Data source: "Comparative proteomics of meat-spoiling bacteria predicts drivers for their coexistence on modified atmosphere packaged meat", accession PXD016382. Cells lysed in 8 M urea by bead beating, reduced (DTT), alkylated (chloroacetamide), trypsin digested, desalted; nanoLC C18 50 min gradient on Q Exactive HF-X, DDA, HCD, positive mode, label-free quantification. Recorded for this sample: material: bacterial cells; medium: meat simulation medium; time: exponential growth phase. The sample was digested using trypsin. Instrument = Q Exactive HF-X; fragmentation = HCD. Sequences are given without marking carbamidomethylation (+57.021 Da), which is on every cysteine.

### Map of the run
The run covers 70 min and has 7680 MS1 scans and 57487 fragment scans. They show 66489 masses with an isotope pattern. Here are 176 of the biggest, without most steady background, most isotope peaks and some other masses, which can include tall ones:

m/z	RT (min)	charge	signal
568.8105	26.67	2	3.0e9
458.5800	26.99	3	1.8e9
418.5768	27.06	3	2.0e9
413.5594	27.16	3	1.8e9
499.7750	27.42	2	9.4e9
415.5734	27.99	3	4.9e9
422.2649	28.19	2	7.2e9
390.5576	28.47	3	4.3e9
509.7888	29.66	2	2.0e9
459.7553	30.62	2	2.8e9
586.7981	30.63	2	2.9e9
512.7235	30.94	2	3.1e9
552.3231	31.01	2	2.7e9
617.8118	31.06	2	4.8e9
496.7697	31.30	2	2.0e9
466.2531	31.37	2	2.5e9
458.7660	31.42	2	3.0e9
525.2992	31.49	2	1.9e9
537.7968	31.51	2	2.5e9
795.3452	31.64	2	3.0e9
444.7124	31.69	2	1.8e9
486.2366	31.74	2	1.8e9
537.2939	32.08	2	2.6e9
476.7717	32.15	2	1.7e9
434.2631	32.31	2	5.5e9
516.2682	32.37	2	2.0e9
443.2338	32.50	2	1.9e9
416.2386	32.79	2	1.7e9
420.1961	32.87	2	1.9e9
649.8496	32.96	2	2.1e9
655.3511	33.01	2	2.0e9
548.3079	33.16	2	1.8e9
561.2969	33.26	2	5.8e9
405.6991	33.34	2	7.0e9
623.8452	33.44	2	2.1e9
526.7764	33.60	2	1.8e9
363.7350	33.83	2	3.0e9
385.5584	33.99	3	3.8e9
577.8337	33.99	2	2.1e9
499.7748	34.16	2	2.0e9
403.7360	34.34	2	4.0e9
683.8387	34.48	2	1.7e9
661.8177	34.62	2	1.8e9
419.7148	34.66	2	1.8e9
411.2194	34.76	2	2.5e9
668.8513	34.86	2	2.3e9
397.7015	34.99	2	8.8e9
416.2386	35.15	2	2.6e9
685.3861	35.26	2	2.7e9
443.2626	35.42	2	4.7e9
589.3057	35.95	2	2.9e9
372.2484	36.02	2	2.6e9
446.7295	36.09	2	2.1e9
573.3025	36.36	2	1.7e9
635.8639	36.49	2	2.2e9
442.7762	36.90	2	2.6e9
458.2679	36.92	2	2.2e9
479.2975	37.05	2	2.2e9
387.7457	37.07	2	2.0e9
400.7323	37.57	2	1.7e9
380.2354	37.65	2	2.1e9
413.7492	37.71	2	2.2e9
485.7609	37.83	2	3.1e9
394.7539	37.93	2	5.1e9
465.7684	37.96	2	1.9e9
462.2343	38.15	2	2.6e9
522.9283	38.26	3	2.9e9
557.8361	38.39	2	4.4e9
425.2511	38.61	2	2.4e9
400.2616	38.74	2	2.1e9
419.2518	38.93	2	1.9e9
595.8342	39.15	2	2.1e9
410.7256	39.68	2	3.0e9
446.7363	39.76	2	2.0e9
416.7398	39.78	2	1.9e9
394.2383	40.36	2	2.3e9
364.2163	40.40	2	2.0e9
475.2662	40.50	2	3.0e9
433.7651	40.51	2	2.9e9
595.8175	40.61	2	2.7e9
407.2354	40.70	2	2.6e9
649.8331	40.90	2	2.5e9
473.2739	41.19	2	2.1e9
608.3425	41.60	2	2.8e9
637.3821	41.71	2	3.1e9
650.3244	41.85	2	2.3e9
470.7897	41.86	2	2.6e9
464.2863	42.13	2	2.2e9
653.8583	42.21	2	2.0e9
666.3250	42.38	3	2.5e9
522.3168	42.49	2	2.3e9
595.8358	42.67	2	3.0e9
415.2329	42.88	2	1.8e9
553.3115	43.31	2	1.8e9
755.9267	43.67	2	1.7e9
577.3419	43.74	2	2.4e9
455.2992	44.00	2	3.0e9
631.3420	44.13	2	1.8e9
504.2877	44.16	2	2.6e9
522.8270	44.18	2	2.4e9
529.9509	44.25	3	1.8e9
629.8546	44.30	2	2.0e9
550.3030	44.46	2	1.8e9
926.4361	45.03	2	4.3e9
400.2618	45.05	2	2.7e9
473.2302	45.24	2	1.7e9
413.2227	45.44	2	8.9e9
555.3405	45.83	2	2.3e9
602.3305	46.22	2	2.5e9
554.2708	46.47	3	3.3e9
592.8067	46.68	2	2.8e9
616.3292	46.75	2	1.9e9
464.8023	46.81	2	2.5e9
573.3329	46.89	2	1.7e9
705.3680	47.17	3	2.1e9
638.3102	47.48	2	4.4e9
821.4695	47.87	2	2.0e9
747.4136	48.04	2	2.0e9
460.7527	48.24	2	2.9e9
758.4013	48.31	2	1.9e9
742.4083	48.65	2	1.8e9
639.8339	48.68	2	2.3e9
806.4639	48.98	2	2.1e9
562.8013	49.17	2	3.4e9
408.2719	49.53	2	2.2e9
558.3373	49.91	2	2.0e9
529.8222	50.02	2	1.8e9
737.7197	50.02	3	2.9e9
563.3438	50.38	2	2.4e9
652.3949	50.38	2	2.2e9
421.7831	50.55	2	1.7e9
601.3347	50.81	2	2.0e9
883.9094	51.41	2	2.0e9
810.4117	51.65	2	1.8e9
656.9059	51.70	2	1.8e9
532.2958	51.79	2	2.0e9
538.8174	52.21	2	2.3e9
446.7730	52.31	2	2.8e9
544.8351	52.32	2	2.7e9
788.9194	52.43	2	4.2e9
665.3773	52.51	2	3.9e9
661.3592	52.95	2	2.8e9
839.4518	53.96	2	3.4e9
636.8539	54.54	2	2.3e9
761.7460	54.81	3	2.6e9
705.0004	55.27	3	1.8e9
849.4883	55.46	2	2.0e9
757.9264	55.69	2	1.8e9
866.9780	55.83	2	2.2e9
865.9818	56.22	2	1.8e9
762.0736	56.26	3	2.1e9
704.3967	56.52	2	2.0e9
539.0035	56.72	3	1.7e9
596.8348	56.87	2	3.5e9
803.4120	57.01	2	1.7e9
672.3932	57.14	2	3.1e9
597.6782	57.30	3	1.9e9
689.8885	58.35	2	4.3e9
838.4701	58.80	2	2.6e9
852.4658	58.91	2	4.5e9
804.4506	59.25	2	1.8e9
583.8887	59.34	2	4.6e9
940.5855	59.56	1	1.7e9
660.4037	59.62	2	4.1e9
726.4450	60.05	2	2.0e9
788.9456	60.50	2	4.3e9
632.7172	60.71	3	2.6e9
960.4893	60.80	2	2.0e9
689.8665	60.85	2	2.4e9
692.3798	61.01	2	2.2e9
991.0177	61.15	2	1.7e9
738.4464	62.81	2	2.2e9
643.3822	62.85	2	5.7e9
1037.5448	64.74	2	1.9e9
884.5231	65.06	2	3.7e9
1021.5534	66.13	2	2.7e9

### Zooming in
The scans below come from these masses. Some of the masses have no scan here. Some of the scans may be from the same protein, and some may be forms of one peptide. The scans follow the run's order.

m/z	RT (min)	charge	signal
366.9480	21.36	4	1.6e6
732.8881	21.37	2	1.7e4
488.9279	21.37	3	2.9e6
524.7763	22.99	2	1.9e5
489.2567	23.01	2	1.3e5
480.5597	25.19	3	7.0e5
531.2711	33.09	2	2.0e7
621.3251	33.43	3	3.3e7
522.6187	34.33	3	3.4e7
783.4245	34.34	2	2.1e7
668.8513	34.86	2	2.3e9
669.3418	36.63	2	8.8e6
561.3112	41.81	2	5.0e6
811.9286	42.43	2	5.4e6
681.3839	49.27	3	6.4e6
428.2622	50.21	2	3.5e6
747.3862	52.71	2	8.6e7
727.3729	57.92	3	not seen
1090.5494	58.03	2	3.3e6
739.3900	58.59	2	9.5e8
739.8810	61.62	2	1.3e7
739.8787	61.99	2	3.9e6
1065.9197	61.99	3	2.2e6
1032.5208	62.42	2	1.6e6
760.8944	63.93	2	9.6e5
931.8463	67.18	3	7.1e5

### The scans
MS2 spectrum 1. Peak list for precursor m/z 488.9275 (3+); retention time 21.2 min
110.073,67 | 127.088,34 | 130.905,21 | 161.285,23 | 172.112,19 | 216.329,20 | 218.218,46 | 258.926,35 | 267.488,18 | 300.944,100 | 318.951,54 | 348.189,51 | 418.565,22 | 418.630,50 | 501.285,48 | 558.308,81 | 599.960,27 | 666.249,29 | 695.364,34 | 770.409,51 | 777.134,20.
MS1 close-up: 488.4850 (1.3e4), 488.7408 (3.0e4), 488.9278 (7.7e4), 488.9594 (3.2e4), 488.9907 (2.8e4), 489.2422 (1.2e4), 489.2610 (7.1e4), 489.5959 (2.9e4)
Plausible peptides:
  RPYAPGQHGPTQR: 90%
Source protein: Small ribosomal subunit protein uS4 (rpsD, A0A1D2KMZ7)
Peak identities: 110.073: imm(H) | 348.189: y6^2 | 501.285: y4 | 558.308: y5 | 695.364: y6 | 770.409: b7

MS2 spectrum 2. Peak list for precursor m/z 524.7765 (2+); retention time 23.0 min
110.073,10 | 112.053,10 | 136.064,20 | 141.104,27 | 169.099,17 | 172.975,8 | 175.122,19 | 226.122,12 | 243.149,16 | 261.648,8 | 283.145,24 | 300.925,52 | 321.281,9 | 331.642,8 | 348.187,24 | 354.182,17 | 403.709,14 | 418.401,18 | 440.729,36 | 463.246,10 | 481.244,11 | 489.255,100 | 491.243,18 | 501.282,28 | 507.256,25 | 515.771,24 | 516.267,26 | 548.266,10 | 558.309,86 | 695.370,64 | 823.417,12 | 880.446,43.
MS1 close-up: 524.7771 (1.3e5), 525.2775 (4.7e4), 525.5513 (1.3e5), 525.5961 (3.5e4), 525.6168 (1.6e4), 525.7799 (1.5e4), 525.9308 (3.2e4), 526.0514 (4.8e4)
Relative to scan 1, this peptide measures about 416.22 Da lighter. Shared peaks include that scan's y4, y5, y6 and y6^2. Moved by the same mass: scan 1's b7 to 354.182 (b4 here).
Plausible peptides:
  APGQHGPTQR: 99%
Source protein: Small ribosomal subunit protein uS4 (rpsD, A0A1D2KMZ7)
Peak identities: 110.073: imm(H) | 141.104: a2 | 169.099: b2 | 175.122: y1 | 226.122: b3 | 283.145: internal-PGQ | 348.187: y6^2 | 354.182: b4 | 403.709: y7-17^2 | 440.729: y8^2 | 463.246: a5 | 489.255: y9^2 | 491.243: b5 | 501.282: y4 | 515.771: precursor-18^2 | 516.267: precursor-17^2 | 548.266: b6 | 558.309: y5 | 695.370: y6 | 880.446: y8

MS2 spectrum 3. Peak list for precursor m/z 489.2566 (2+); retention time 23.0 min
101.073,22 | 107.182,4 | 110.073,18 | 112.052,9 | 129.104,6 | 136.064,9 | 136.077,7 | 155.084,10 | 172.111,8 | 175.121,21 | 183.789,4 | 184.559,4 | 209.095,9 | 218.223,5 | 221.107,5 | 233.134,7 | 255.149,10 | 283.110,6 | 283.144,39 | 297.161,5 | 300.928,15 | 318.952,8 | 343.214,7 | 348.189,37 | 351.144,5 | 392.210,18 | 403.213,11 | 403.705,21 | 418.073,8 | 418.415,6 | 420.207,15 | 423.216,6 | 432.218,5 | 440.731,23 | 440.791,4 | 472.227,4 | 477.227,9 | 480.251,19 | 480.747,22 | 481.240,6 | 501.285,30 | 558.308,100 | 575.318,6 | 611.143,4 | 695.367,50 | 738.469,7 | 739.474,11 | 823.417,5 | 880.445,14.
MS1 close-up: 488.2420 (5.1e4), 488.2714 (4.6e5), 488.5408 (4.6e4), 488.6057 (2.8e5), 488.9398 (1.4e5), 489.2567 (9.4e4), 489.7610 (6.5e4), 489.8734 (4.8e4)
Compared with scan 2, this peptide measures about 71.04 Da lighter. The two peak together, so the shorter may have broken off the longer in the ion source. The peaks in common include that scan's y1, y4, y5, y6, y6^2, y8 and y8^2. Moved by the same mass: that scan's b3 to 155.084 (b2 here), b4 to 283.144 (b3 here), b5 to 420.207 (b4 here), b6 to 477.227 (b5 here).
Plausible peptides:
  PGQHGPTQR: 99%
Source protein: Small ribosomal subunit protein uS4 (rpsD, A0A1D2KMZ7)
Peak identities: 101.073: imm(Q) | 110.073: imm(H) | 155.084: b2 | 175.121: y1 | 255.149: a3 | 283.144: b3 | 348.189: y6^2 | 392.210: a4 | 403.213: y7-18^2 | 403.705: y7-17^2 | 420.207: b4 | 432.218: y8-17^2 | 440.731: y8^2 | 477.227: b5 | 480.251: precursor-18^2 | 480.747: precursor-17^2 | 501.285: y4 | 558.308: y5 | 695.367: y6 | 880.445: y8

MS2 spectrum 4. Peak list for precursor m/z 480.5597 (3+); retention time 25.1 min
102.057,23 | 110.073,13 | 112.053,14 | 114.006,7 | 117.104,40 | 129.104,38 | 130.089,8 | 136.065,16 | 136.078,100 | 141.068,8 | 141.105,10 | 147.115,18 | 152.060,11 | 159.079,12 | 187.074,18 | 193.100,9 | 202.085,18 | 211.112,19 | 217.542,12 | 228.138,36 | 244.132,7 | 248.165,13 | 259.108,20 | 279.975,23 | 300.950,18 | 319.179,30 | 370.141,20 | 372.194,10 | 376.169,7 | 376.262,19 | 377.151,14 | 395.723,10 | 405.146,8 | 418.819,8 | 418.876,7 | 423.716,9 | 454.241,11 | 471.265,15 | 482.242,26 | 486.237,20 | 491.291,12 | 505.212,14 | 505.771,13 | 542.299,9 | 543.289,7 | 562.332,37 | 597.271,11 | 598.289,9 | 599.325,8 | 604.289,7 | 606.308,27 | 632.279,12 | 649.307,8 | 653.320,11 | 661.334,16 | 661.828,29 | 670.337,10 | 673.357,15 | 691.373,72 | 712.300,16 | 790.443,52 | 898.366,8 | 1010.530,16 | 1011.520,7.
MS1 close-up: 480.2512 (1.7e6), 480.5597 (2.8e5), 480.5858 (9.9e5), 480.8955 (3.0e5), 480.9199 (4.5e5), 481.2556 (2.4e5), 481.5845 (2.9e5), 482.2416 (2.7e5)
Plausible peptides: unassigned

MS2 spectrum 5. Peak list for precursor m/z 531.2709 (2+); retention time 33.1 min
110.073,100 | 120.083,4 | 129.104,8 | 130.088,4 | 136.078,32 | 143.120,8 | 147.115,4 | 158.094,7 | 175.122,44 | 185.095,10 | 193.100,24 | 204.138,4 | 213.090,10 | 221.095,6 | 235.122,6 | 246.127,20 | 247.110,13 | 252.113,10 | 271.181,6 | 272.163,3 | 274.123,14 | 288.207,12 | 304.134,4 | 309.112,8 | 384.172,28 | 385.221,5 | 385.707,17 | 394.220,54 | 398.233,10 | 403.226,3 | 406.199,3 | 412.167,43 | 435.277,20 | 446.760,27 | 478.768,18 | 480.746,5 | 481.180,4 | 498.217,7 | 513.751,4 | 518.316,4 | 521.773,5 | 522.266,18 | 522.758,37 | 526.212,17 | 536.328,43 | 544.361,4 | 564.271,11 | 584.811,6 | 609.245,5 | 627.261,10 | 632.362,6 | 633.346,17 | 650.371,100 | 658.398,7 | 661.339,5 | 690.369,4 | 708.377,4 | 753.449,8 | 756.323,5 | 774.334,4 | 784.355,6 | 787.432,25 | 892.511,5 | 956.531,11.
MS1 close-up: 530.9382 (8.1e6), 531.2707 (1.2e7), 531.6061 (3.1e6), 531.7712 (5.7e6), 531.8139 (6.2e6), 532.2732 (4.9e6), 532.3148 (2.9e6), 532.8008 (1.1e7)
Plausible peptides:
  (pyro)-QYHNTFLR: 99%
Source protein: Small ribosomal subunit protein uS4 (rpsD, A0A1D2KMZ7)
Peak identities: 110.073: imm(H) | 120.083: imm(F) | 136.078: imm(Y) | 158.094: y1-17 | 175.122: y1 | 247.110: a2 | 252.113: internal-HN | 271.181: y2-17 | 288.207: y2 | 384.172: a3 | 385.707: y6-17^2 | 394.220: y6^2 | 412.167: b3 | 435.277: y3 | 498.217: a4 | 518.316: y4-18 | 522.266: precursor-18^2 | 522.758: precursor-17^2 | 526.212: b4 | 536.328: y4 | 609.245: b5-18 | 627.261: b5 | 632.362: y5-18 | 633.346: y5-17 | 650.371: y5 | 756.323: b6-18 | 774.334: b6 | 787.432: y6

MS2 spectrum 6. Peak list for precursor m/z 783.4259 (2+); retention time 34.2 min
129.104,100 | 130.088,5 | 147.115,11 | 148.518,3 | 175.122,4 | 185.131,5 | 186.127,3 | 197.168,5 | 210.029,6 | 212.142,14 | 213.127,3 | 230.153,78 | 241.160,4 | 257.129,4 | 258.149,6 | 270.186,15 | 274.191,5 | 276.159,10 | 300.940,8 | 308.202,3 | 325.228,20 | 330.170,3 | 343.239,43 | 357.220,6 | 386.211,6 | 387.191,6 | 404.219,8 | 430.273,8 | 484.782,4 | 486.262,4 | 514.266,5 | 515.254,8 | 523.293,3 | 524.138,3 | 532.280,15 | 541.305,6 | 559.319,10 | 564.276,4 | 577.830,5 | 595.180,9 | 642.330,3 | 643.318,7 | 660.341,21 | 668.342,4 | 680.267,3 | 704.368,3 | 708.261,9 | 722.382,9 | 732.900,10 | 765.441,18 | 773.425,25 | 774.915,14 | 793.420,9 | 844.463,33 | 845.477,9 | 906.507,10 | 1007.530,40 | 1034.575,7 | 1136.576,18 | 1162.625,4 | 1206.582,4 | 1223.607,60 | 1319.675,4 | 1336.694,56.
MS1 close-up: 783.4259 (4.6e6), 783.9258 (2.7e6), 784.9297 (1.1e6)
Plausible peptides:
  TKLSEYALQQQEK: 99%
Source protein: Small ribosomal subunit protein uS4 (rpsD, A0A1D2KMZ7)
Peak identities: 129.104: y1-18 | 130.088: y1-17 | 147.115: y1 | 185.131: internal-AL | 212.142: b2-18 | 213.127: b2-17 | 230.153: b2 | 257.129: internal-QQ | 258.149: y2-18 | 276.159: y2 | 325.228: b3-18 | 330.170: internal-LSE | 343.239: b3 | 386.211: y3-18 | 387.191: y3-17 | 404.219: y3 | 430.273: b4 | 514.266: y4-18 | 515.254: y4-17 | 532.280: y4 | 541.305: b5-18 | 559.319: b5 | 642.330: y5-18 | 643.318: y5-17 | 660.341: y5 | 704.368: b6-18 | 722.382: b6 | 732.900: y12^2 | 773.425: y6 | 774.915: precursor-17^2 | 793.420: b7 | 844.463: y7 | 906.507: b8 | 1007.530: y8 | 1034.575: b9 | 1136.576: y9 | 1162.625: b10 | 1206.582: y10-17 | 1223.607: y10 | 1319.675: y11-17 | 1336.694: y11

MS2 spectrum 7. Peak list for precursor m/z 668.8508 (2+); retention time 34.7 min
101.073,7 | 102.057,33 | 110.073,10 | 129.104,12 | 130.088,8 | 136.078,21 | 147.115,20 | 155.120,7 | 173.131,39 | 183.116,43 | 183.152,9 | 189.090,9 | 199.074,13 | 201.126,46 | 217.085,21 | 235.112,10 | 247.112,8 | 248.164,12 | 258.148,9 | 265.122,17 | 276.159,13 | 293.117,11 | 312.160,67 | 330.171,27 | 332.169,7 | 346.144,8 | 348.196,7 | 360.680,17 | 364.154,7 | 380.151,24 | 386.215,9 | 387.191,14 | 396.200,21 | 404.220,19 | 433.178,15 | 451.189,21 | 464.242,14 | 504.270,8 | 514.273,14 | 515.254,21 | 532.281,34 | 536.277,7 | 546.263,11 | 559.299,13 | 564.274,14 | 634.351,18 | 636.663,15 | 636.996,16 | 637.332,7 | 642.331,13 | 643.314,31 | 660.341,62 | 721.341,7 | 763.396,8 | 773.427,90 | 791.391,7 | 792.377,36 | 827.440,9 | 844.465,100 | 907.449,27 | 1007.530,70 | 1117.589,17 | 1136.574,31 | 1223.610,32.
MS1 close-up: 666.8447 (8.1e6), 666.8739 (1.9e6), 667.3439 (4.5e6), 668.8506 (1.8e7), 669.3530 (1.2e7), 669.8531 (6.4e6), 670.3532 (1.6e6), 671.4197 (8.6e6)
Relative to scan 6, this peptide measures about 229.15 Da lighter. Recurring here: that scan's y3, y4, y5, y6, y7, y8, y9 and y10. Shifted by that mass: that scan's b4 to 201.126 (b2 here), b5 to 330.171 (b3 here), b7 to 564.274 (b5 here).
Plausible peptides:
  LSEYALQQQEK: 99%
Source protein: Small ribosomal subunit protein uS4 (rpsD, A0A1D2KMZ7)
Peak identities: 101.073: imm(Q) | 102.057: imm(E) | 129.104: y1-18 | 130.088: y1-17 | 136.078: imm(Y) | 147.115: y1 | 173.131: a2 | 183.116: b2-18 | 189.090: internal-SE-28 | 199.074: internal-SE-18 | 201.126: b2 | 217.085: internal-SE | 235.112: internal-YA | 258.148: y2-18 | 265.122: internal-EY-28 | 276.159: y2 | 293.117: internal-EY | 312.160: b3-18 | 330.171: b3 | 346.144: internal-EYA-18 | 348.196: internal-YAL | 364.154: internal-EYA | 380.151: internal-SEY | 387.191: y3-17 | 404.220: y3 | 451.189: internal-SEYA | 504.270: y8^2 | 514.273: y4-18 | 515.254: y4-17 | 532.281: y4 | 536.277: a5 | 546.263: b5-18 | 564.274: b5 | 642.331: y5-18 | 643.314: y5-17 | 660.341: y5 | 773.427: y6 | 827.440: y7-17 | 844.465: y7 | 1007.530: y8 | 1136.574: y9 | 1223.610: y10

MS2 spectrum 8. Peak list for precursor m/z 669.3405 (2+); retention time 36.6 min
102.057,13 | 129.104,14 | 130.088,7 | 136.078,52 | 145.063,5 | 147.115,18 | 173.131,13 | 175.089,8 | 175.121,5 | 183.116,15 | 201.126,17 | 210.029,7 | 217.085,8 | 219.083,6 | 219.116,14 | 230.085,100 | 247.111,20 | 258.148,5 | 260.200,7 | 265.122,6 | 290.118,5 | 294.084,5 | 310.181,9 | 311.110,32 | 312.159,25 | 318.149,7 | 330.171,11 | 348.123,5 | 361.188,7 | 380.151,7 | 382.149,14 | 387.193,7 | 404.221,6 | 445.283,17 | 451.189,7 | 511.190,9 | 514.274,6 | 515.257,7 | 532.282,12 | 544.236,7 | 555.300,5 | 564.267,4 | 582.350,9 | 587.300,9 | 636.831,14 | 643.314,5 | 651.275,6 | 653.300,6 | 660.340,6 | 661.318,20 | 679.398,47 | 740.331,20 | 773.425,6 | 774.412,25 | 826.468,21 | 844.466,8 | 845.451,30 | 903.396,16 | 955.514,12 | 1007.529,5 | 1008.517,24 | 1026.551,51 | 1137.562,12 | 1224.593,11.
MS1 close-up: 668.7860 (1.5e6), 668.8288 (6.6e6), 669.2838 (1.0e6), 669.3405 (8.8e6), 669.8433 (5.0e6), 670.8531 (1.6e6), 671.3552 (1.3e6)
Compared with scan 7, this peptide measures about 0.98 Da heavier. Shared peaks include scan 7's b2, b3, y1, y3 and y4. Shifted by that mass: that scan's y6 to 774.412, y7 to 845.451, y8 to 1008.517, y9 to 1137.562, y10 to 1224.593.
Plausible peptides:
  LSEYALQ(deam)QQEK: 95%
Source protein: Small ribosomal subunit protein uS4 (rpsD, A0A1D2KMZ7)
Peak identities: 102.057: imm(E) | 129.104: y1-18 | 130.088: y1-17 | 136.078: imm(Y) | 147.115: y1 | 173.131: a2 | 183.116: b2-18 | 201.126: b2 | 258.148: y2-18 | 312.159: b3-18 | 330.171: b3 | 380.151: internal-SEY | 387.193: y3-17 | 404.221: y3 | 451.189: internal-SEYA | 514.274: y4-18 | 515.257: y4-17 | 532.282: y4 | 643.314: y5-18 | 660.340: precursor-18^2 | 774.412: y6 | 845.451: y7 | 1008.517: y8 | 1137.562: y9 | 1224.593: y10

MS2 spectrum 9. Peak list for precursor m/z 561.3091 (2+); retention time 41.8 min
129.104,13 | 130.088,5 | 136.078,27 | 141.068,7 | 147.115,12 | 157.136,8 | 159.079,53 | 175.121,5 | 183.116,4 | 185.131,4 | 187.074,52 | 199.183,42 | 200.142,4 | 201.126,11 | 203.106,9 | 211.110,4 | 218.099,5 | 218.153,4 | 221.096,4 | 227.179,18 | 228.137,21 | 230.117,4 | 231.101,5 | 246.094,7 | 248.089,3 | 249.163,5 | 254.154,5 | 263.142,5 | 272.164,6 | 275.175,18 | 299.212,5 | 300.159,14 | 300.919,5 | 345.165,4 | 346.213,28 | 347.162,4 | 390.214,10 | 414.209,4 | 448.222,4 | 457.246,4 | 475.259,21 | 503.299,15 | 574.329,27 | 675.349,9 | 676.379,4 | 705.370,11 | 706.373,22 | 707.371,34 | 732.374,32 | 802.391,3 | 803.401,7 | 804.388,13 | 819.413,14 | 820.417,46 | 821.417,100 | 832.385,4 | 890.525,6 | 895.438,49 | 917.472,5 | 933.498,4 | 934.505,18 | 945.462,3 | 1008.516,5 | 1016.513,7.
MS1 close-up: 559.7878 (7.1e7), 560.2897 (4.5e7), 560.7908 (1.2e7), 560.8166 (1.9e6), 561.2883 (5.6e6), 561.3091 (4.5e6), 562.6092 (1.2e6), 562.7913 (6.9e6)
Plausible peptides:
  LLYGGDIGSAR: 99%
Source protein: methylated-DNA--[protein]-cysteine S-methyltransferase (CNY62_05710, A0A1D2L7T7)
Peak identities: 136.078: imm(Y) | 175.121: y1 | 199.183: a2 | 227.179: b2 | 390.214: y4 | 448.222: y9^2 | 503.299: y5 | 675.349: y7 | 732.374: y8 | 895.438: y9 | 1008.516: y10
Probable co-eluting peptide: DAINMVEAGAK (2+, m/z 559.79): 147.115: y1 | 187.074: b2 | 218.153: y2 | 275.175: y3 | 300.159: b3 | 346.213: y4 | 475.259: y5 | 574.329: y6 | 705.370: y7 | 819.413: y8

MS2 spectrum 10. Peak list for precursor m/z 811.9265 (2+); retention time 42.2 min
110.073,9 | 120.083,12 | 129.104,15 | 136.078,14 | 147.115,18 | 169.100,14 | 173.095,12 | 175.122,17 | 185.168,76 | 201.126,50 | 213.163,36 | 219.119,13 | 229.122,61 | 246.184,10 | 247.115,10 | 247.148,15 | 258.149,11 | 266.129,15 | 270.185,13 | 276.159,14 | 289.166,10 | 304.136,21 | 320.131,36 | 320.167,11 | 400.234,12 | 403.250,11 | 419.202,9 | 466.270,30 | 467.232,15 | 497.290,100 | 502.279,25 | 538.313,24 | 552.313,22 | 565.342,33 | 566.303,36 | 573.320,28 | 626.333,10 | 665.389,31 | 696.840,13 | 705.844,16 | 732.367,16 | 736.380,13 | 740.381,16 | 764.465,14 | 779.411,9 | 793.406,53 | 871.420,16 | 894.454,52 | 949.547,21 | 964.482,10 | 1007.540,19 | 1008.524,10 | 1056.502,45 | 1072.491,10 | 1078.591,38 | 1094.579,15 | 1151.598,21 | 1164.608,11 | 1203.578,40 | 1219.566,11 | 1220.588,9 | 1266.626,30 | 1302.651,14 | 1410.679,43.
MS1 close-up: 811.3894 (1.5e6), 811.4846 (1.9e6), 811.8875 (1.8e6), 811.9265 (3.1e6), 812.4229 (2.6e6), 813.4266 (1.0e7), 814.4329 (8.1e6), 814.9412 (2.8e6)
Plausible peptides:
  VIGSN(deam)GSLTGYAGGVNR: 99%
Source protein: methylated-DNA--[protein]-cysteine S-methyltransferase (CNY62_05710, A0A1D2L7T7)
Peak identities: 136.078: imm(Y) | 175.122: y1 | 185.168: a2 | 213.163: b2 | 258.149: internal-IGS | 270.185: b3 | 289.166: y2 | 502.279: y5 | 573.320: y6 | 696.840: y15-18^2 | 705.844: y15^2 | 736.380: y7 | 793.406: y8 | 894.454: y9 | 1007.540: y10 | 1094.579: y11 | 1151.598: y12 | 1266.626: y13 | 1410.679: y15

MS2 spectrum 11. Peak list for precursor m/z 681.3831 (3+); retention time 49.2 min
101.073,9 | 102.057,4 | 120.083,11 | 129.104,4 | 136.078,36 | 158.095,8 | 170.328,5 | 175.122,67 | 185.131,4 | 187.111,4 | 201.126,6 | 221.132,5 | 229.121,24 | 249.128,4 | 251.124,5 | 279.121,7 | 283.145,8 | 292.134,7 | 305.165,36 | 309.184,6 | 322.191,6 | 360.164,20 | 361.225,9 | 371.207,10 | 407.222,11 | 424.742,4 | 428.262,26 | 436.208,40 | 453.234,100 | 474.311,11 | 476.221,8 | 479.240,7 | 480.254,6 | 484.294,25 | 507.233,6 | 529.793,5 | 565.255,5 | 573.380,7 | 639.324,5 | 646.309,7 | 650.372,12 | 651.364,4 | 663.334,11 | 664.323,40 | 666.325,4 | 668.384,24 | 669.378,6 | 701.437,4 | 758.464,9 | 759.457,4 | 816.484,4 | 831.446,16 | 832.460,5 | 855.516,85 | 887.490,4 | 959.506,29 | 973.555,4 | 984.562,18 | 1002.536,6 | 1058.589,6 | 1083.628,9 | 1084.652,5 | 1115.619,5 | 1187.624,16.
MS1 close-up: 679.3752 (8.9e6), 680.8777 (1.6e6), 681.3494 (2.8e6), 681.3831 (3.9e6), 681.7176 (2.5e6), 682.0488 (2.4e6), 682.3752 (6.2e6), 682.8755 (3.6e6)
Plausible peptides: unknown

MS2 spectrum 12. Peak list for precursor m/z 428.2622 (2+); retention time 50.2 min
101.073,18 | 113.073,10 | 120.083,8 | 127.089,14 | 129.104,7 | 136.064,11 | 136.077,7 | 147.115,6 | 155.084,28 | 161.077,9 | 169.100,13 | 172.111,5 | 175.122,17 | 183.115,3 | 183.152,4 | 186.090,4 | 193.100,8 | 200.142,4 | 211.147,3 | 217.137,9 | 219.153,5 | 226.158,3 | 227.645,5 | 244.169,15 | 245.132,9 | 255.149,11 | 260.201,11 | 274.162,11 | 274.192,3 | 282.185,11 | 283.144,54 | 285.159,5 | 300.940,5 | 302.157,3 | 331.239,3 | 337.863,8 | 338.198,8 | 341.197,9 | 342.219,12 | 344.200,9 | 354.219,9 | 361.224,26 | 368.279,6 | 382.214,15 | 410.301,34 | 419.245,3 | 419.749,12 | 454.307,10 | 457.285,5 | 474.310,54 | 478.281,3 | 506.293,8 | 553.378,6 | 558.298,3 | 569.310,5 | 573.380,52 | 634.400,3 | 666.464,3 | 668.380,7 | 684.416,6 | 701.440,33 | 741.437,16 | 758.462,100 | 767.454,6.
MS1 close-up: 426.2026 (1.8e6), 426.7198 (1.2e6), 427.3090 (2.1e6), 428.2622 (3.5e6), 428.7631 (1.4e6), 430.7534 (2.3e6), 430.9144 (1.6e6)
Plausible peptides:
  PGQVISVR: 99%
Source protein: Small ribosomal subunit protein uS4 (rpsD, A0A1D2KMZ7)
Peak identities: 101.073: imm(Q) | 127.089: a2 | 155.084: b2 | 175.122: y1 | 186.090: internal-GQ | 255.149: a3 | 274.192: y2 | 283.144: b3 | 285.159: internal-GQV | 342.219: y6-18^2 | 344.200: y3-17 | 354.219: a4 | 361.224: y3 | 382.214: b4 | 419.749: precursor-17^2 | 457.285: y4-17 | 474.310: y4 | 573.380: y5 | 684.416: y6-17 | 701.440: y6 | 741.437: y7-17 | 758.462: y7

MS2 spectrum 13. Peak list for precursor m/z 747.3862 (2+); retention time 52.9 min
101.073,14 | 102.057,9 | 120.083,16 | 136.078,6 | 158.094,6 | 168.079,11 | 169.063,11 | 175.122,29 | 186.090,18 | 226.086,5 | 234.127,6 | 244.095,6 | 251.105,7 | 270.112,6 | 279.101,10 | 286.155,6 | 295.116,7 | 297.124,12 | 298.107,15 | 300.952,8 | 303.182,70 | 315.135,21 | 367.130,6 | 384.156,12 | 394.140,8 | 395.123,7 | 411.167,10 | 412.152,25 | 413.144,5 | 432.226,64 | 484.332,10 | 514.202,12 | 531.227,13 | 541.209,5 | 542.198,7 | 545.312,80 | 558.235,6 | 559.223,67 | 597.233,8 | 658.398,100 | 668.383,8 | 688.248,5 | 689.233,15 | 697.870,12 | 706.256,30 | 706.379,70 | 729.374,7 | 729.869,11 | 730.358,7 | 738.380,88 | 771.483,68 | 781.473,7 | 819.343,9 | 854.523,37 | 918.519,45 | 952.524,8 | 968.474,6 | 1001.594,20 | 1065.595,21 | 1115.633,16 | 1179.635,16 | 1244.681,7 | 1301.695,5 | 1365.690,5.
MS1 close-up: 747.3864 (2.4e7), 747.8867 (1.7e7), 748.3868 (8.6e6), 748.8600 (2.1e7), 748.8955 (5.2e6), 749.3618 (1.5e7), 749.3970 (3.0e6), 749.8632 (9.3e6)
Plausible peptides:
  QGENFM(ox)ILLEQR: 99%
Source protein: Small ribosomal subunit protein uS4 (rpsD, A0A1D2KMZ7)
Peak identities: 101.073: a1 | 102.057: imm(E) | 120.083: imm(F) | 158.094: a2 | 168.079: b2-18 | 169.063: b2-17 | 175.122: y1 | 186.090: b2 | 226.086: internal-EN-18 | 244.095: internal-EN | 286.155: y2-17 | 295.116: internal-FM(ox) | 297.124: b3-18 | 298.107: b3-17 | 303.182: y2 | 315.135: b3 | 411.167: b4-18 | 412.152: b4-17 | 432.226: y3 | 545.312: y4 | 558.235: b5-18 | 559.223: b5-17 | 658.398: y5 | 706.256: b6-17 | 738.380: precursor-18^2 | 771.483: y6 | 819.343: b7-17 | 854.523: y7-64 | 918.519: y7 | 1001.594: y8-64 | 1065.595: y8 | 1115.633: y9-64 | 1179.635: y9 | 1244.681: y10-64

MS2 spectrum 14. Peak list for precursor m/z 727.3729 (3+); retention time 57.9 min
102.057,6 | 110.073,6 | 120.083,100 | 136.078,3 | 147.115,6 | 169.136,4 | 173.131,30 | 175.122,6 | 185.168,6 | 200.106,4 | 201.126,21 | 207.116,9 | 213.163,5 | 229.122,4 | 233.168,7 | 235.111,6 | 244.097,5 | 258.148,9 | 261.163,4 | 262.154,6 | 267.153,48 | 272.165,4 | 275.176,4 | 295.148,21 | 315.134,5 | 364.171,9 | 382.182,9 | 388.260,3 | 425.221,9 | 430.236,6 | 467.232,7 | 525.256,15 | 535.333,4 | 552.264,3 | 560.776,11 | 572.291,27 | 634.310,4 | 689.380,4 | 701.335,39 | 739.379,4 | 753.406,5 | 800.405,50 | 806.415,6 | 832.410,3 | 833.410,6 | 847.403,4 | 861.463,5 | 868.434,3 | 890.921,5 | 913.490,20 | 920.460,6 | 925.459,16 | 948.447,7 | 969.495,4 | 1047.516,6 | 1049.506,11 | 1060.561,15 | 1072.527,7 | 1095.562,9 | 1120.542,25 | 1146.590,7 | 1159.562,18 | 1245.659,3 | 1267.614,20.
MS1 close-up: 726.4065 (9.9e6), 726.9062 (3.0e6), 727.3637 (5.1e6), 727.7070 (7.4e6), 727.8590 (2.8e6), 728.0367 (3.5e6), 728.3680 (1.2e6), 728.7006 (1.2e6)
Plausible peptides:
  SELHPEINEAFIVEFYSR: 98%
Source protein: Small ribosomal subunit protein uS4 (rpsD, A0A1D2KMZ7)
Peak identities: 102.057: imm(E) | 110.073: imm(H) | 120.083: imm(F) | 136.078: imm(Y) | 175.122: y1 | 185.168: internal-IV-28 | 201.126: internal-VE-28 | 213.163: internal-IV | 229.122: internal-VE | 233.168: internal-FI-28 | 244.097: internal-NE | 261.163: internal-FI | 262.154: y2 | 315.134: internal-NEA | 425.221: y3 | 467.232: b4 | 525.256: b9^2 | 552.264: b10-17^2 | 560.776: b10^2 | 572.291: y4 | 634.310: b11^2 | 701.335: y5 | 800.405: y6 | 806.415: b7 | 913.490: y7 | 920.460: b8 | 1049.506: b9 | 1060.561: y8 | 1120.542: b10 | 1267.614: b11
Probable co-eluting peptide: FFSFGDAM(ox)FLQK (2+, m/z 727.36): 147.115: y1 | 275.176: y2 | 295.148: b2 | 382.182: b3 | 388.260: y3 | 535.333: y4 | 753.406: y6 | 868.434: y7 | 925.459: y8 | 1072.527: y9 | 1159.562: y10

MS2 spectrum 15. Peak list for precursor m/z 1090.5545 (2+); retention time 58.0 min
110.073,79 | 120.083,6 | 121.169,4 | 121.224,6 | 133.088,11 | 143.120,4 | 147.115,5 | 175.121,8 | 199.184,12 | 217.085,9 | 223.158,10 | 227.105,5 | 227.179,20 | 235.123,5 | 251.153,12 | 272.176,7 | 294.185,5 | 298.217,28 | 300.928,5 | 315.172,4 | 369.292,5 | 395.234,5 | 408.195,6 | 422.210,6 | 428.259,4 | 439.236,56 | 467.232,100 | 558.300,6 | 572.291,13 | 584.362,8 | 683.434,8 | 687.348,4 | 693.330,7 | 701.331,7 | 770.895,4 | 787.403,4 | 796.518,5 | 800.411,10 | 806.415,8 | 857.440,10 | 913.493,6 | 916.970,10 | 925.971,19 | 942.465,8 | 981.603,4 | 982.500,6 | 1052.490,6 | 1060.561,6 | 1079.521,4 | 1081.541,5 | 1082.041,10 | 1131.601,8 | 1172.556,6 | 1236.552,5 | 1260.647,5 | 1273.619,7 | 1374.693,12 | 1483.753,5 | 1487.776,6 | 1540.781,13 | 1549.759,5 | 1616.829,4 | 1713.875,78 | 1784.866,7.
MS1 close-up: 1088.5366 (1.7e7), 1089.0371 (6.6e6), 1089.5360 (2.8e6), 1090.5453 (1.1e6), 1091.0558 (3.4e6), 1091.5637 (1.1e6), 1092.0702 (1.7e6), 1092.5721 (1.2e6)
The same neutral mass as scan 14, in a different charge state and at about the same time. Recurring here: scan 14's b4, b7, y1, y4, y5, y6, y7 and y8.
Plausible peptides:
  SELHPEINEAFIVEFYSR: 99%
Source protein: Small ribosomal subunit protein uS4 (rpsD, A0A1D2KMZ7)
Peak identities: 110.073: imm(H) | 120.083: imm(F) | 175.121: y1 | 217.085: b2 | 223.158: internal-LH-28 | 227.105: internal-PE | 235.123: internal-HP | 251.153: internal-LH | 408.195: y3-17 | 439.236: a4 | 467.232: b4 | 572.291: y4 | 693.330: b6 | 701.331: y5 | 800.411: y6 | 806.415: b7 | 857.440: y14^2 | 913.493: y7 | 916.970: y15-18^2 | 925.971: y15^2 | 1060.561: y8 | 1081.541: precursor-18^2 | 1082.041: precursor-17^2 | 1131.601: y9 | 1260.647: y10 | 1374.693: y11 | 1487.776: y12 | 1616.829: y13 | 1713.875: y14

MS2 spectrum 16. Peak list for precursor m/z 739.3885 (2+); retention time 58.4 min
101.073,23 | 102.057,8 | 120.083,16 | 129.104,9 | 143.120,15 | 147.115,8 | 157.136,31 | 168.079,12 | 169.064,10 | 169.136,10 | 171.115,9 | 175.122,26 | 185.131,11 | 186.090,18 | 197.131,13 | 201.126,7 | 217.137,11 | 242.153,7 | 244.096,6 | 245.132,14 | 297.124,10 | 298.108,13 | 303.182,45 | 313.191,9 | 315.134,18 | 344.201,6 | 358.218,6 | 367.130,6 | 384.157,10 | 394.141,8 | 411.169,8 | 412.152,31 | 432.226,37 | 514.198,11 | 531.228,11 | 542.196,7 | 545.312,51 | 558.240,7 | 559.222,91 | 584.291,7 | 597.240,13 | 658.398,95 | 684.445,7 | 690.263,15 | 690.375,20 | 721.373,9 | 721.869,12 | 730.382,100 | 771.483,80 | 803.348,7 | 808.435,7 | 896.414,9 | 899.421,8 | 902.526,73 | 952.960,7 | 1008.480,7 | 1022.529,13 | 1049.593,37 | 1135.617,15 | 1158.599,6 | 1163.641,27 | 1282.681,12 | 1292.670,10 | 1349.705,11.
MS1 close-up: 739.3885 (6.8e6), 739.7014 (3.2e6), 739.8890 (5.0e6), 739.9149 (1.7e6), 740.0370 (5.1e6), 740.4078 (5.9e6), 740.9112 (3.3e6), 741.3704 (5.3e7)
Against scan 13, the neutral mass is about 16.00 Da lighter. Recurring here: that scan's b2, b3, y1, y2, y3, y4, y5 and y6. Moved by the same mass: that scan's y7 to 902.526, y8 to 1049.593, y9 to 1163.641.
Plausible peptides:
  QGENFMILLEQR: 99%
Source protein: Small ribosomal subunit protein uS4 (rpsD, A0A1D2KMZ7)
Peak identities: 101.073: a1 | 102.057: imm(E) | 120.083: imm(F) | 168.079: b2-18 | 169.064: b2-17 | 175.122: y1 | 186.090: b2 | 244.096: internal-EN | 297.124: b3-18 | 298.108: b3-17 | 303.182: y2 | 315.134: b3 | 411.169: b4-18 | 412.152: b4-17 | 432.226: y3 | 545.312: y4 | 558.240: b5-18 | 559.222: b5-17 | 658.398: y5 | 690.263: b6-17 | 730.382: precursor-18^2 | 771.483: y6 | 803.348: b7-17 | 902.526: y7 | 1049.593: y8 | 1163.641: y9 | 1349.705: y11
Probable co-eluting peptide: VPFLDVNVYDVAK (2+, m/z 739.91): 147.115: y1 | 197.131: b2 | 344.201: b3 | 808.435: y7 | 1022.529: y9 | 1135.617: y10 | 1282.681: y11

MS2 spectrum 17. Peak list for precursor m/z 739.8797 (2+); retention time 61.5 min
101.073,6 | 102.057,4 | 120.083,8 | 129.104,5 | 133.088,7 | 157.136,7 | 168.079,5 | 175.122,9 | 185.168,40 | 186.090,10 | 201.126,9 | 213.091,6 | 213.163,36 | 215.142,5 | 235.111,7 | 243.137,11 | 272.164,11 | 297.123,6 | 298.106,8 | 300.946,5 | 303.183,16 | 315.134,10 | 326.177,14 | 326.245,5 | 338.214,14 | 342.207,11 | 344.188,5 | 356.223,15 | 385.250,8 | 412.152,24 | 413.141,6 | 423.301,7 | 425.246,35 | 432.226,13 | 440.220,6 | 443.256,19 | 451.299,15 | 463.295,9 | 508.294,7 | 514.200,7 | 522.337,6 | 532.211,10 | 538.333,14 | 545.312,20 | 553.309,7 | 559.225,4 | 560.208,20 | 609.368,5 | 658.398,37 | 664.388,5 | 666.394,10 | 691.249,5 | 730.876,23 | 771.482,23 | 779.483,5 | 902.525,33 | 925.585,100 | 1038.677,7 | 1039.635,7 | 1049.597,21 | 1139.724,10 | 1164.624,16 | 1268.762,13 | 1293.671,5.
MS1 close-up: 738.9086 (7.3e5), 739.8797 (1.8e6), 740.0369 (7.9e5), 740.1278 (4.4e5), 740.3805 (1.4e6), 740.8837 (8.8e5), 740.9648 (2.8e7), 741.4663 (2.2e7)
Against scan 16, the neutral mass is about 0.98 Da heavier. The peaks in common include that scan's y1, y2, y3, y4, y5, y6, y7 and y8. Shifted by that mass: that scan's y9 to 1164.624.
Plausible peptides:
  QGEN(deam)FMILLEQR: 99%
Source protein: Small ribosomal subunit protein uS4 (rpsD, A0A1D2KMZ7)
Peak identities: 101.073: a1 | 102.057: imm(E) | 120.083: imm(F) | 168.079: b2-18 | 175.122: y1 | 186.090: b2 | 297.123: b3-18 | 298.106: b3-17 | 303.183: y2 | 315.134: b3 | 338.214: internal-LLE-18 | 356.223: internal-LLE | 412.152: b4-18 | 413.141: b4-17 | 432.226: y3 | 443.256: y7-17^2 | 545.312: y4 | 559.225: b5-18 | 560.208: b5-17 | 658.398: y5 | 691.249: b6-17 | 730.876: precursor-18^2 | 771.482: y6 | 902.525: y7 | 1049.597: y8 | 1164.624: y9 | 1293.671: y10

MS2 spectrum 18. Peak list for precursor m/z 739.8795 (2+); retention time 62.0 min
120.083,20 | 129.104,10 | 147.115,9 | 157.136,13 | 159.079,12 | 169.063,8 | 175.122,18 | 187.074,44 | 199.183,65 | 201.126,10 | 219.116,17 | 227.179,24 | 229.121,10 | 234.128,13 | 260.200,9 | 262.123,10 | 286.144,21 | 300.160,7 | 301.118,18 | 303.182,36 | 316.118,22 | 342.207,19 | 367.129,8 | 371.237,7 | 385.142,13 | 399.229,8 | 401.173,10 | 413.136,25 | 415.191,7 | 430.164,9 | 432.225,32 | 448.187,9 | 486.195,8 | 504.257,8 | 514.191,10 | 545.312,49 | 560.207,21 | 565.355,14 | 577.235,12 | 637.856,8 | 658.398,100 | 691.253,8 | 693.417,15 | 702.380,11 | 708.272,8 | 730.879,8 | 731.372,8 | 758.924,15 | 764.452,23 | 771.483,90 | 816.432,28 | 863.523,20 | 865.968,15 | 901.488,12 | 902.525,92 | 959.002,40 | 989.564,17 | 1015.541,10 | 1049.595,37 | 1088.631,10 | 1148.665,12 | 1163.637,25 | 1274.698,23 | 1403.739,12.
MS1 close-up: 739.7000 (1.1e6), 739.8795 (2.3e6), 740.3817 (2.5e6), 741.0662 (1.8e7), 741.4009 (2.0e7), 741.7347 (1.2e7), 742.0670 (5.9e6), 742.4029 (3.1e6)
The same precursor as scan 17 and at about the same time. A modification may sit on another residue here, which would move the fragments between the two sites. Shared peaks include scan 17's y1, y2, y3, y4, y5, y6, y7 and y8.
Plausible peptides:
  Q(deam)GENFMILLEQR: 85%
  another sequence or form: 15%
Source protein: Small ribosomal subunit protein uS4 (rpsD, A0A1D2KMZ7)
Peak identities: 120.083: imm(F) | 159.079: a2 | 169.063: b2-18 | 175.122: y1 | 187.074: b2 | 199.183: internal-IL-28 | 227.179: internal-IL | 234.128: internal-NF-28 | 262.123: internal-NF | 301.118: internal-GEN | 303.182: y2 | 316.118: b3 | 413.136: b4-17 | 430.164: b4 | 432.225: y3 | 448.187: internal-GENF | 545.312: y4 | 560.207: b5-17 | 577.235: b5 | 658.398: y5 | 691.253: b6-17 | 708.272: b6 | 730.879: precursor-18^2 | 731.372: precursor-17^2 | 771.483: y6 | 902.525: y7 | 1049.595: y8 | 1163.637: y9

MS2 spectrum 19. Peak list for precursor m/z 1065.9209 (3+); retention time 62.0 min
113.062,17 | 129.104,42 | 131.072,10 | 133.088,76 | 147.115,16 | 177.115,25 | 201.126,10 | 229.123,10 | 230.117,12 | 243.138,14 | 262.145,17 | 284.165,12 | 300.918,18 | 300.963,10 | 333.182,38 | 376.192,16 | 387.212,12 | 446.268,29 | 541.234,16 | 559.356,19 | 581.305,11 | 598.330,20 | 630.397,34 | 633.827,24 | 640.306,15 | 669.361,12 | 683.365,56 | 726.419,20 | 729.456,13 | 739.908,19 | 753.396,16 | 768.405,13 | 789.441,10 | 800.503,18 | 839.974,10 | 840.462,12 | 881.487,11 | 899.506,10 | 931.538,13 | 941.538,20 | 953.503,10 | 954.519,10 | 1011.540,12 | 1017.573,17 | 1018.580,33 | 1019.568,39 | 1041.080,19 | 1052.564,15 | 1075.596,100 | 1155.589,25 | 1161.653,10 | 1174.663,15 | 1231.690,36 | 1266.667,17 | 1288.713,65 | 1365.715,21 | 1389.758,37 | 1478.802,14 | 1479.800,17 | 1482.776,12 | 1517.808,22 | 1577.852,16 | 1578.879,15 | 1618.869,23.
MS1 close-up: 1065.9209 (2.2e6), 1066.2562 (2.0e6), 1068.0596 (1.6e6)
Plausible peptides:
  LEANGLKPEQGEVLVTGATGGVGSMAVALLADK: 99%
Source protein: Oxidoreductase (CNY62_03560, A0A1D2LPR6)
Peak identities: 129.104: y1-18 | 147.115: y1 | 201.126: internal-VT | 229.123: internal-EV | 230.117: internal-TGA | 243.138: b2 | 262.145: y2 | 333.182: y3 | 446.268: y4 | 541.234: internal-PEQGE | 559.356: y5 | 581.305: b6-17 | 598.330: b6 | 630.397: y6 | 633.827: b12^2 | 640.306: internal-PEQGEV | 683.365: b13^2 | 726.419: b7 | 729.456: y7 | 739.908: b14^2 | 789.441: b15^2 | 800.503: y8 | 839.974: b16^2 | 931.538: y9 | 954.519: b19^2 | 1011.540: b21^2 | 1018.580: y10 | 1052.564: b22-17^2 | 1075.596: y11 | 1174.663: y12 | 1231.690: y13 | 1266.667: b12 | 1288.713: y14 | 1365.715: b13 | 1389.758: y15 | 1478.802: b14 | 1479.800: b14 isotope | 1517.808: y17 | 1577.852: b15 | 1618.869: y18

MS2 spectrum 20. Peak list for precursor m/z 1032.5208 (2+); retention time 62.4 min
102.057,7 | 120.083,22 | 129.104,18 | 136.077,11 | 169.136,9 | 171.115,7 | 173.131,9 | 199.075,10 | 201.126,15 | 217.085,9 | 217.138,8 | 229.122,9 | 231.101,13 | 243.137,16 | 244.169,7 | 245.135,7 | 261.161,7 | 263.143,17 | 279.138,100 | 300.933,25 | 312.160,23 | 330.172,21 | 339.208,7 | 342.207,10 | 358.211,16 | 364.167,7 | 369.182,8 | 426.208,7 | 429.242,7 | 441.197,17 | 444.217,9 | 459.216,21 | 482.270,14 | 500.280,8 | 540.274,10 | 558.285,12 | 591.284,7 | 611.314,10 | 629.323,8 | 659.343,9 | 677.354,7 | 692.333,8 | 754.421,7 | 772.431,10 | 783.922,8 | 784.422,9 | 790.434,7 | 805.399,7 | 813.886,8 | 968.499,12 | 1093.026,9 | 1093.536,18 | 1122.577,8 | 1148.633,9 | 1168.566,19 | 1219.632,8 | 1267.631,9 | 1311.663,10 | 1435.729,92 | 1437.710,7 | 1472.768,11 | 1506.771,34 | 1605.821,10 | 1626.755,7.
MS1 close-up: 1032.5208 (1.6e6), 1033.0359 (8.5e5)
Plausible peptides:
  ESLEVAPAVAEYLTFD(-h2o)AEK: 60%
  ESLEVAPAVAEYLTFDAE(-h2o)K: 30%
Too few site-determining ions to place the modification firmly.
Source protein: Small ribosomal subunit protein uS4 (rpsD, A0A1D2KMZ7)
Peak identities, assuming the first: 102.057: a1 | 120.083: imm(F) | 129.104: y1-18 | 136.077: imm(Y) | 171.115: internal-VA | 173.131: internal-SL-28 | 199.075: b2-18 | 201.126: internal-SL | 217.085: b2 | 229.122: internal-EV | 243.137: internal-LE | 312.160: b3-18 | 330.172: b3 | 339.208: internal-VAPA | 342.207: internal-LEV | 426.208: y4-18 | 429.242: internal-SLEV | 441.197: b4-18 | 444.217: y4 | 459.216: b4 | 540.274: b5-18 | 558.285: b5 | 591.284: y5 | 611.314: b6-18 | 629.323: b6 | 692.333: y6 | 968.499: y8 | 1168.566: y10 | 1267.631: y11 | 1435.729: y13 | 1506.771: y14 | 1605.821: y15

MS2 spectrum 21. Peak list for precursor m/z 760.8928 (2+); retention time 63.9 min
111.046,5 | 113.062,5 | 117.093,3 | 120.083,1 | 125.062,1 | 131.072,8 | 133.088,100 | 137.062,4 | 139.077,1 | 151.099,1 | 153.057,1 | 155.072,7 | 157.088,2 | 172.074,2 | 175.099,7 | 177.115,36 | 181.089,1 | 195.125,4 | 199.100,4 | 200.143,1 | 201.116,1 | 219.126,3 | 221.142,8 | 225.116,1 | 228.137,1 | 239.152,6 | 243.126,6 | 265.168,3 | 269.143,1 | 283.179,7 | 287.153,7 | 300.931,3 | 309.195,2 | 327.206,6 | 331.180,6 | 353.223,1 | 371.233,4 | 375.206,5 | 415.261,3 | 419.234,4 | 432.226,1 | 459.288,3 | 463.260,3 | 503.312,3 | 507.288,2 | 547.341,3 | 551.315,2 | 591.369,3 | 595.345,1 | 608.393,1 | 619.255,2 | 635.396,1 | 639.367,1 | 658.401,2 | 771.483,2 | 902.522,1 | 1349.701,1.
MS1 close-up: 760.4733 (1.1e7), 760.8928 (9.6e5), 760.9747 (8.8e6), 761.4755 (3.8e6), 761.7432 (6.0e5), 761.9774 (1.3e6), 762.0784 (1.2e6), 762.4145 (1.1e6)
Plausible peptides:
  (carb)-QGENFMILLEQR: 40%
  another sequence or form: 60%
Source protein: Small ribosomal subunit protein uS4 (rpsD, A0A1D2KMZ7), if the peptide is right
Peak identities: 120.083: imm(F) | 172.074: b1 | 432.226: y3 | 619.255: b5 | 658.401: y5 | 771.483: y6 | 902.522: y7 | 1349.701: y11

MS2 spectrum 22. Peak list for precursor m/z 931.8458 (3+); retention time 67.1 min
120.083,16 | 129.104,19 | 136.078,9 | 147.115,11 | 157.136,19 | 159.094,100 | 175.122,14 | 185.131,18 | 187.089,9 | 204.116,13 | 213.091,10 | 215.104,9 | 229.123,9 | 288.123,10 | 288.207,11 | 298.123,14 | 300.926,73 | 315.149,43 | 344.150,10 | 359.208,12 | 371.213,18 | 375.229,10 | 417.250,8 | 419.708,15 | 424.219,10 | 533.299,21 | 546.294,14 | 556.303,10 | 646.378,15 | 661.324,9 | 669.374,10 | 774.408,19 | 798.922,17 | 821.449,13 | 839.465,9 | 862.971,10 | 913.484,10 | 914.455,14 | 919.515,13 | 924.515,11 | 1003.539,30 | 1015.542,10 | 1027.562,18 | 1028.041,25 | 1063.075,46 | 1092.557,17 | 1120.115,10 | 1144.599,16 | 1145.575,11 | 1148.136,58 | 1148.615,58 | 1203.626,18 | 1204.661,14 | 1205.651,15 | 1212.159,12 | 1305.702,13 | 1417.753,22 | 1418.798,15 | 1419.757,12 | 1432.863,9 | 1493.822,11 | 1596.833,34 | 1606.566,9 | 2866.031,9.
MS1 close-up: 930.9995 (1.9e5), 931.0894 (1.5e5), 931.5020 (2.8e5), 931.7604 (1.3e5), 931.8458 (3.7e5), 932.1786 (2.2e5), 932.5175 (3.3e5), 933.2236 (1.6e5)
Plausible peptides:
  ALWQGLATDLKPQNLEQLIDEEIR: 99%
Source protein: Oxidoreductase (CNY62_03560, A0A1D2LPR6)
Peak identities: 157.136: a2 | 159.094: imm(W) | 175.122: y1 | 185.131: b2 | 288.123: internal-ATD | 288.207: y2 | 371.213: b3 | 417.250: y3 | 546.294: y4 | 661.324: y5 | 669.374: b6 | 774.408: y6 | 798.922: y13^2 | 862.971: y14^2 | 919.515: y15^2 | 1015.542: y8 | 1027.562: y17^2 | 1063.075: y18^2 | 1144.599: y9 | 1148.136: y20^2 | 1212.159: y21^2 | 1596.833: y13

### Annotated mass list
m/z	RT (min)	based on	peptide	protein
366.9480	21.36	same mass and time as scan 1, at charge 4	RPYAPGQHGPTQR	rpsD
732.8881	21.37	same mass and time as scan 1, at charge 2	RPYAPGQHGPTQR	rpsD
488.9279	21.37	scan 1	RPYAPGQHGPTQR	rpsD
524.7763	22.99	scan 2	APGQHGPTQR	rpsD
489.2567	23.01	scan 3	PGQHGPTQR	rpsD
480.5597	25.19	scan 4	unassigned	-
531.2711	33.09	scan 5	(pyro)-QYHNTFLR	rpsD
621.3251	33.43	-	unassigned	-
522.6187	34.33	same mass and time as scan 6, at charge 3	TKLSEYALQQQEK	rpsD
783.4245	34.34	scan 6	TKLSEYALQQQEK	rpsD
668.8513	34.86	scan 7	LSEYALQQQEK	rpsD
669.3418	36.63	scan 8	LSEYALQ(deam)QQEK	rpsD
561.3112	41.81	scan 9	LLYGGDIGSAR	methylated-DNA--[protein]-cysteine S-methyltransferase (A0A1D2L7T7)
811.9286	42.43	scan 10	VIGSN(deam)GSLTGYAGGVNR	methylated-DNA--[protein]-cysteine S-methyltransferase (A0A1D2L7T7)
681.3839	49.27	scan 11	unassigned	-
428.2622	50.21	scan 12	PGQVISVR	rpsD
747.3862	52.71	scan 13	QGENFM(ox)ILLEQR	rpsD
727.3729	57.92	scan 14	SELHPEINEAFIVEFYSR	rpsD
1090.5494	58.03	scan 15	SELHPEINEAFIVEFYSR	rpsD
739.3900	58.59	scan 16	QGENFMILLEQR	rpsD
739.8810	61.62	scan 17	QGEN(deam)FMILLEQR	rpsD
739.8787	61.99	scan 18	Q(deam)GENFMILLEQR	rpsD
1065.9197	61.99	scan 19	LEANGLKPEQGEVLVTGATGGVGSMAVALLADK	Oxidoreductase (A0A1D2LPR6)
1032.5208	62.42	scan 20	ESLEVAPAVAEYLTFD(-h2o)AEK (site uncertain)	rpsD
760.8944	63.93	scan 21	(carb)-QGENFMILLEQR (only a guess)	rpsD, if the peptide is right
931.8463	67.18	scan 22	ALWQGLATDLKPQNLEQLIDEEIR	Oxidoreductase (A0A1D2LPR6)

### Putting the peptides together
- Scans 1, 2, 3, 5, 6, 7, 8, 12, 13, 14, 15, 16, 17, 18 and 20: 10 peptides of Small ribosomal subunit protein uS4 (rpsD, A0A1D2KMZ7). These scans cover residues 29-54, 67-74, 82-93, 135-142, 153-171 and 183-200 of its 200 residues. Scan 21 may belong here too.
- Scans 9 and 10: 2 peptides of methylated-DNA--[protein]-cysteine S-methyltransferase (CNY62_05710, A0A1D2L7T7). These scans cover residues 109-119 and 139-155 of its 167 residues.
- Scans 19 and 22: 2 peptides of Oxidoreductase (CNY62_03560, A0A1D2LPR6). These scans cover residues 142-174 and 283-306 of its 330 residues.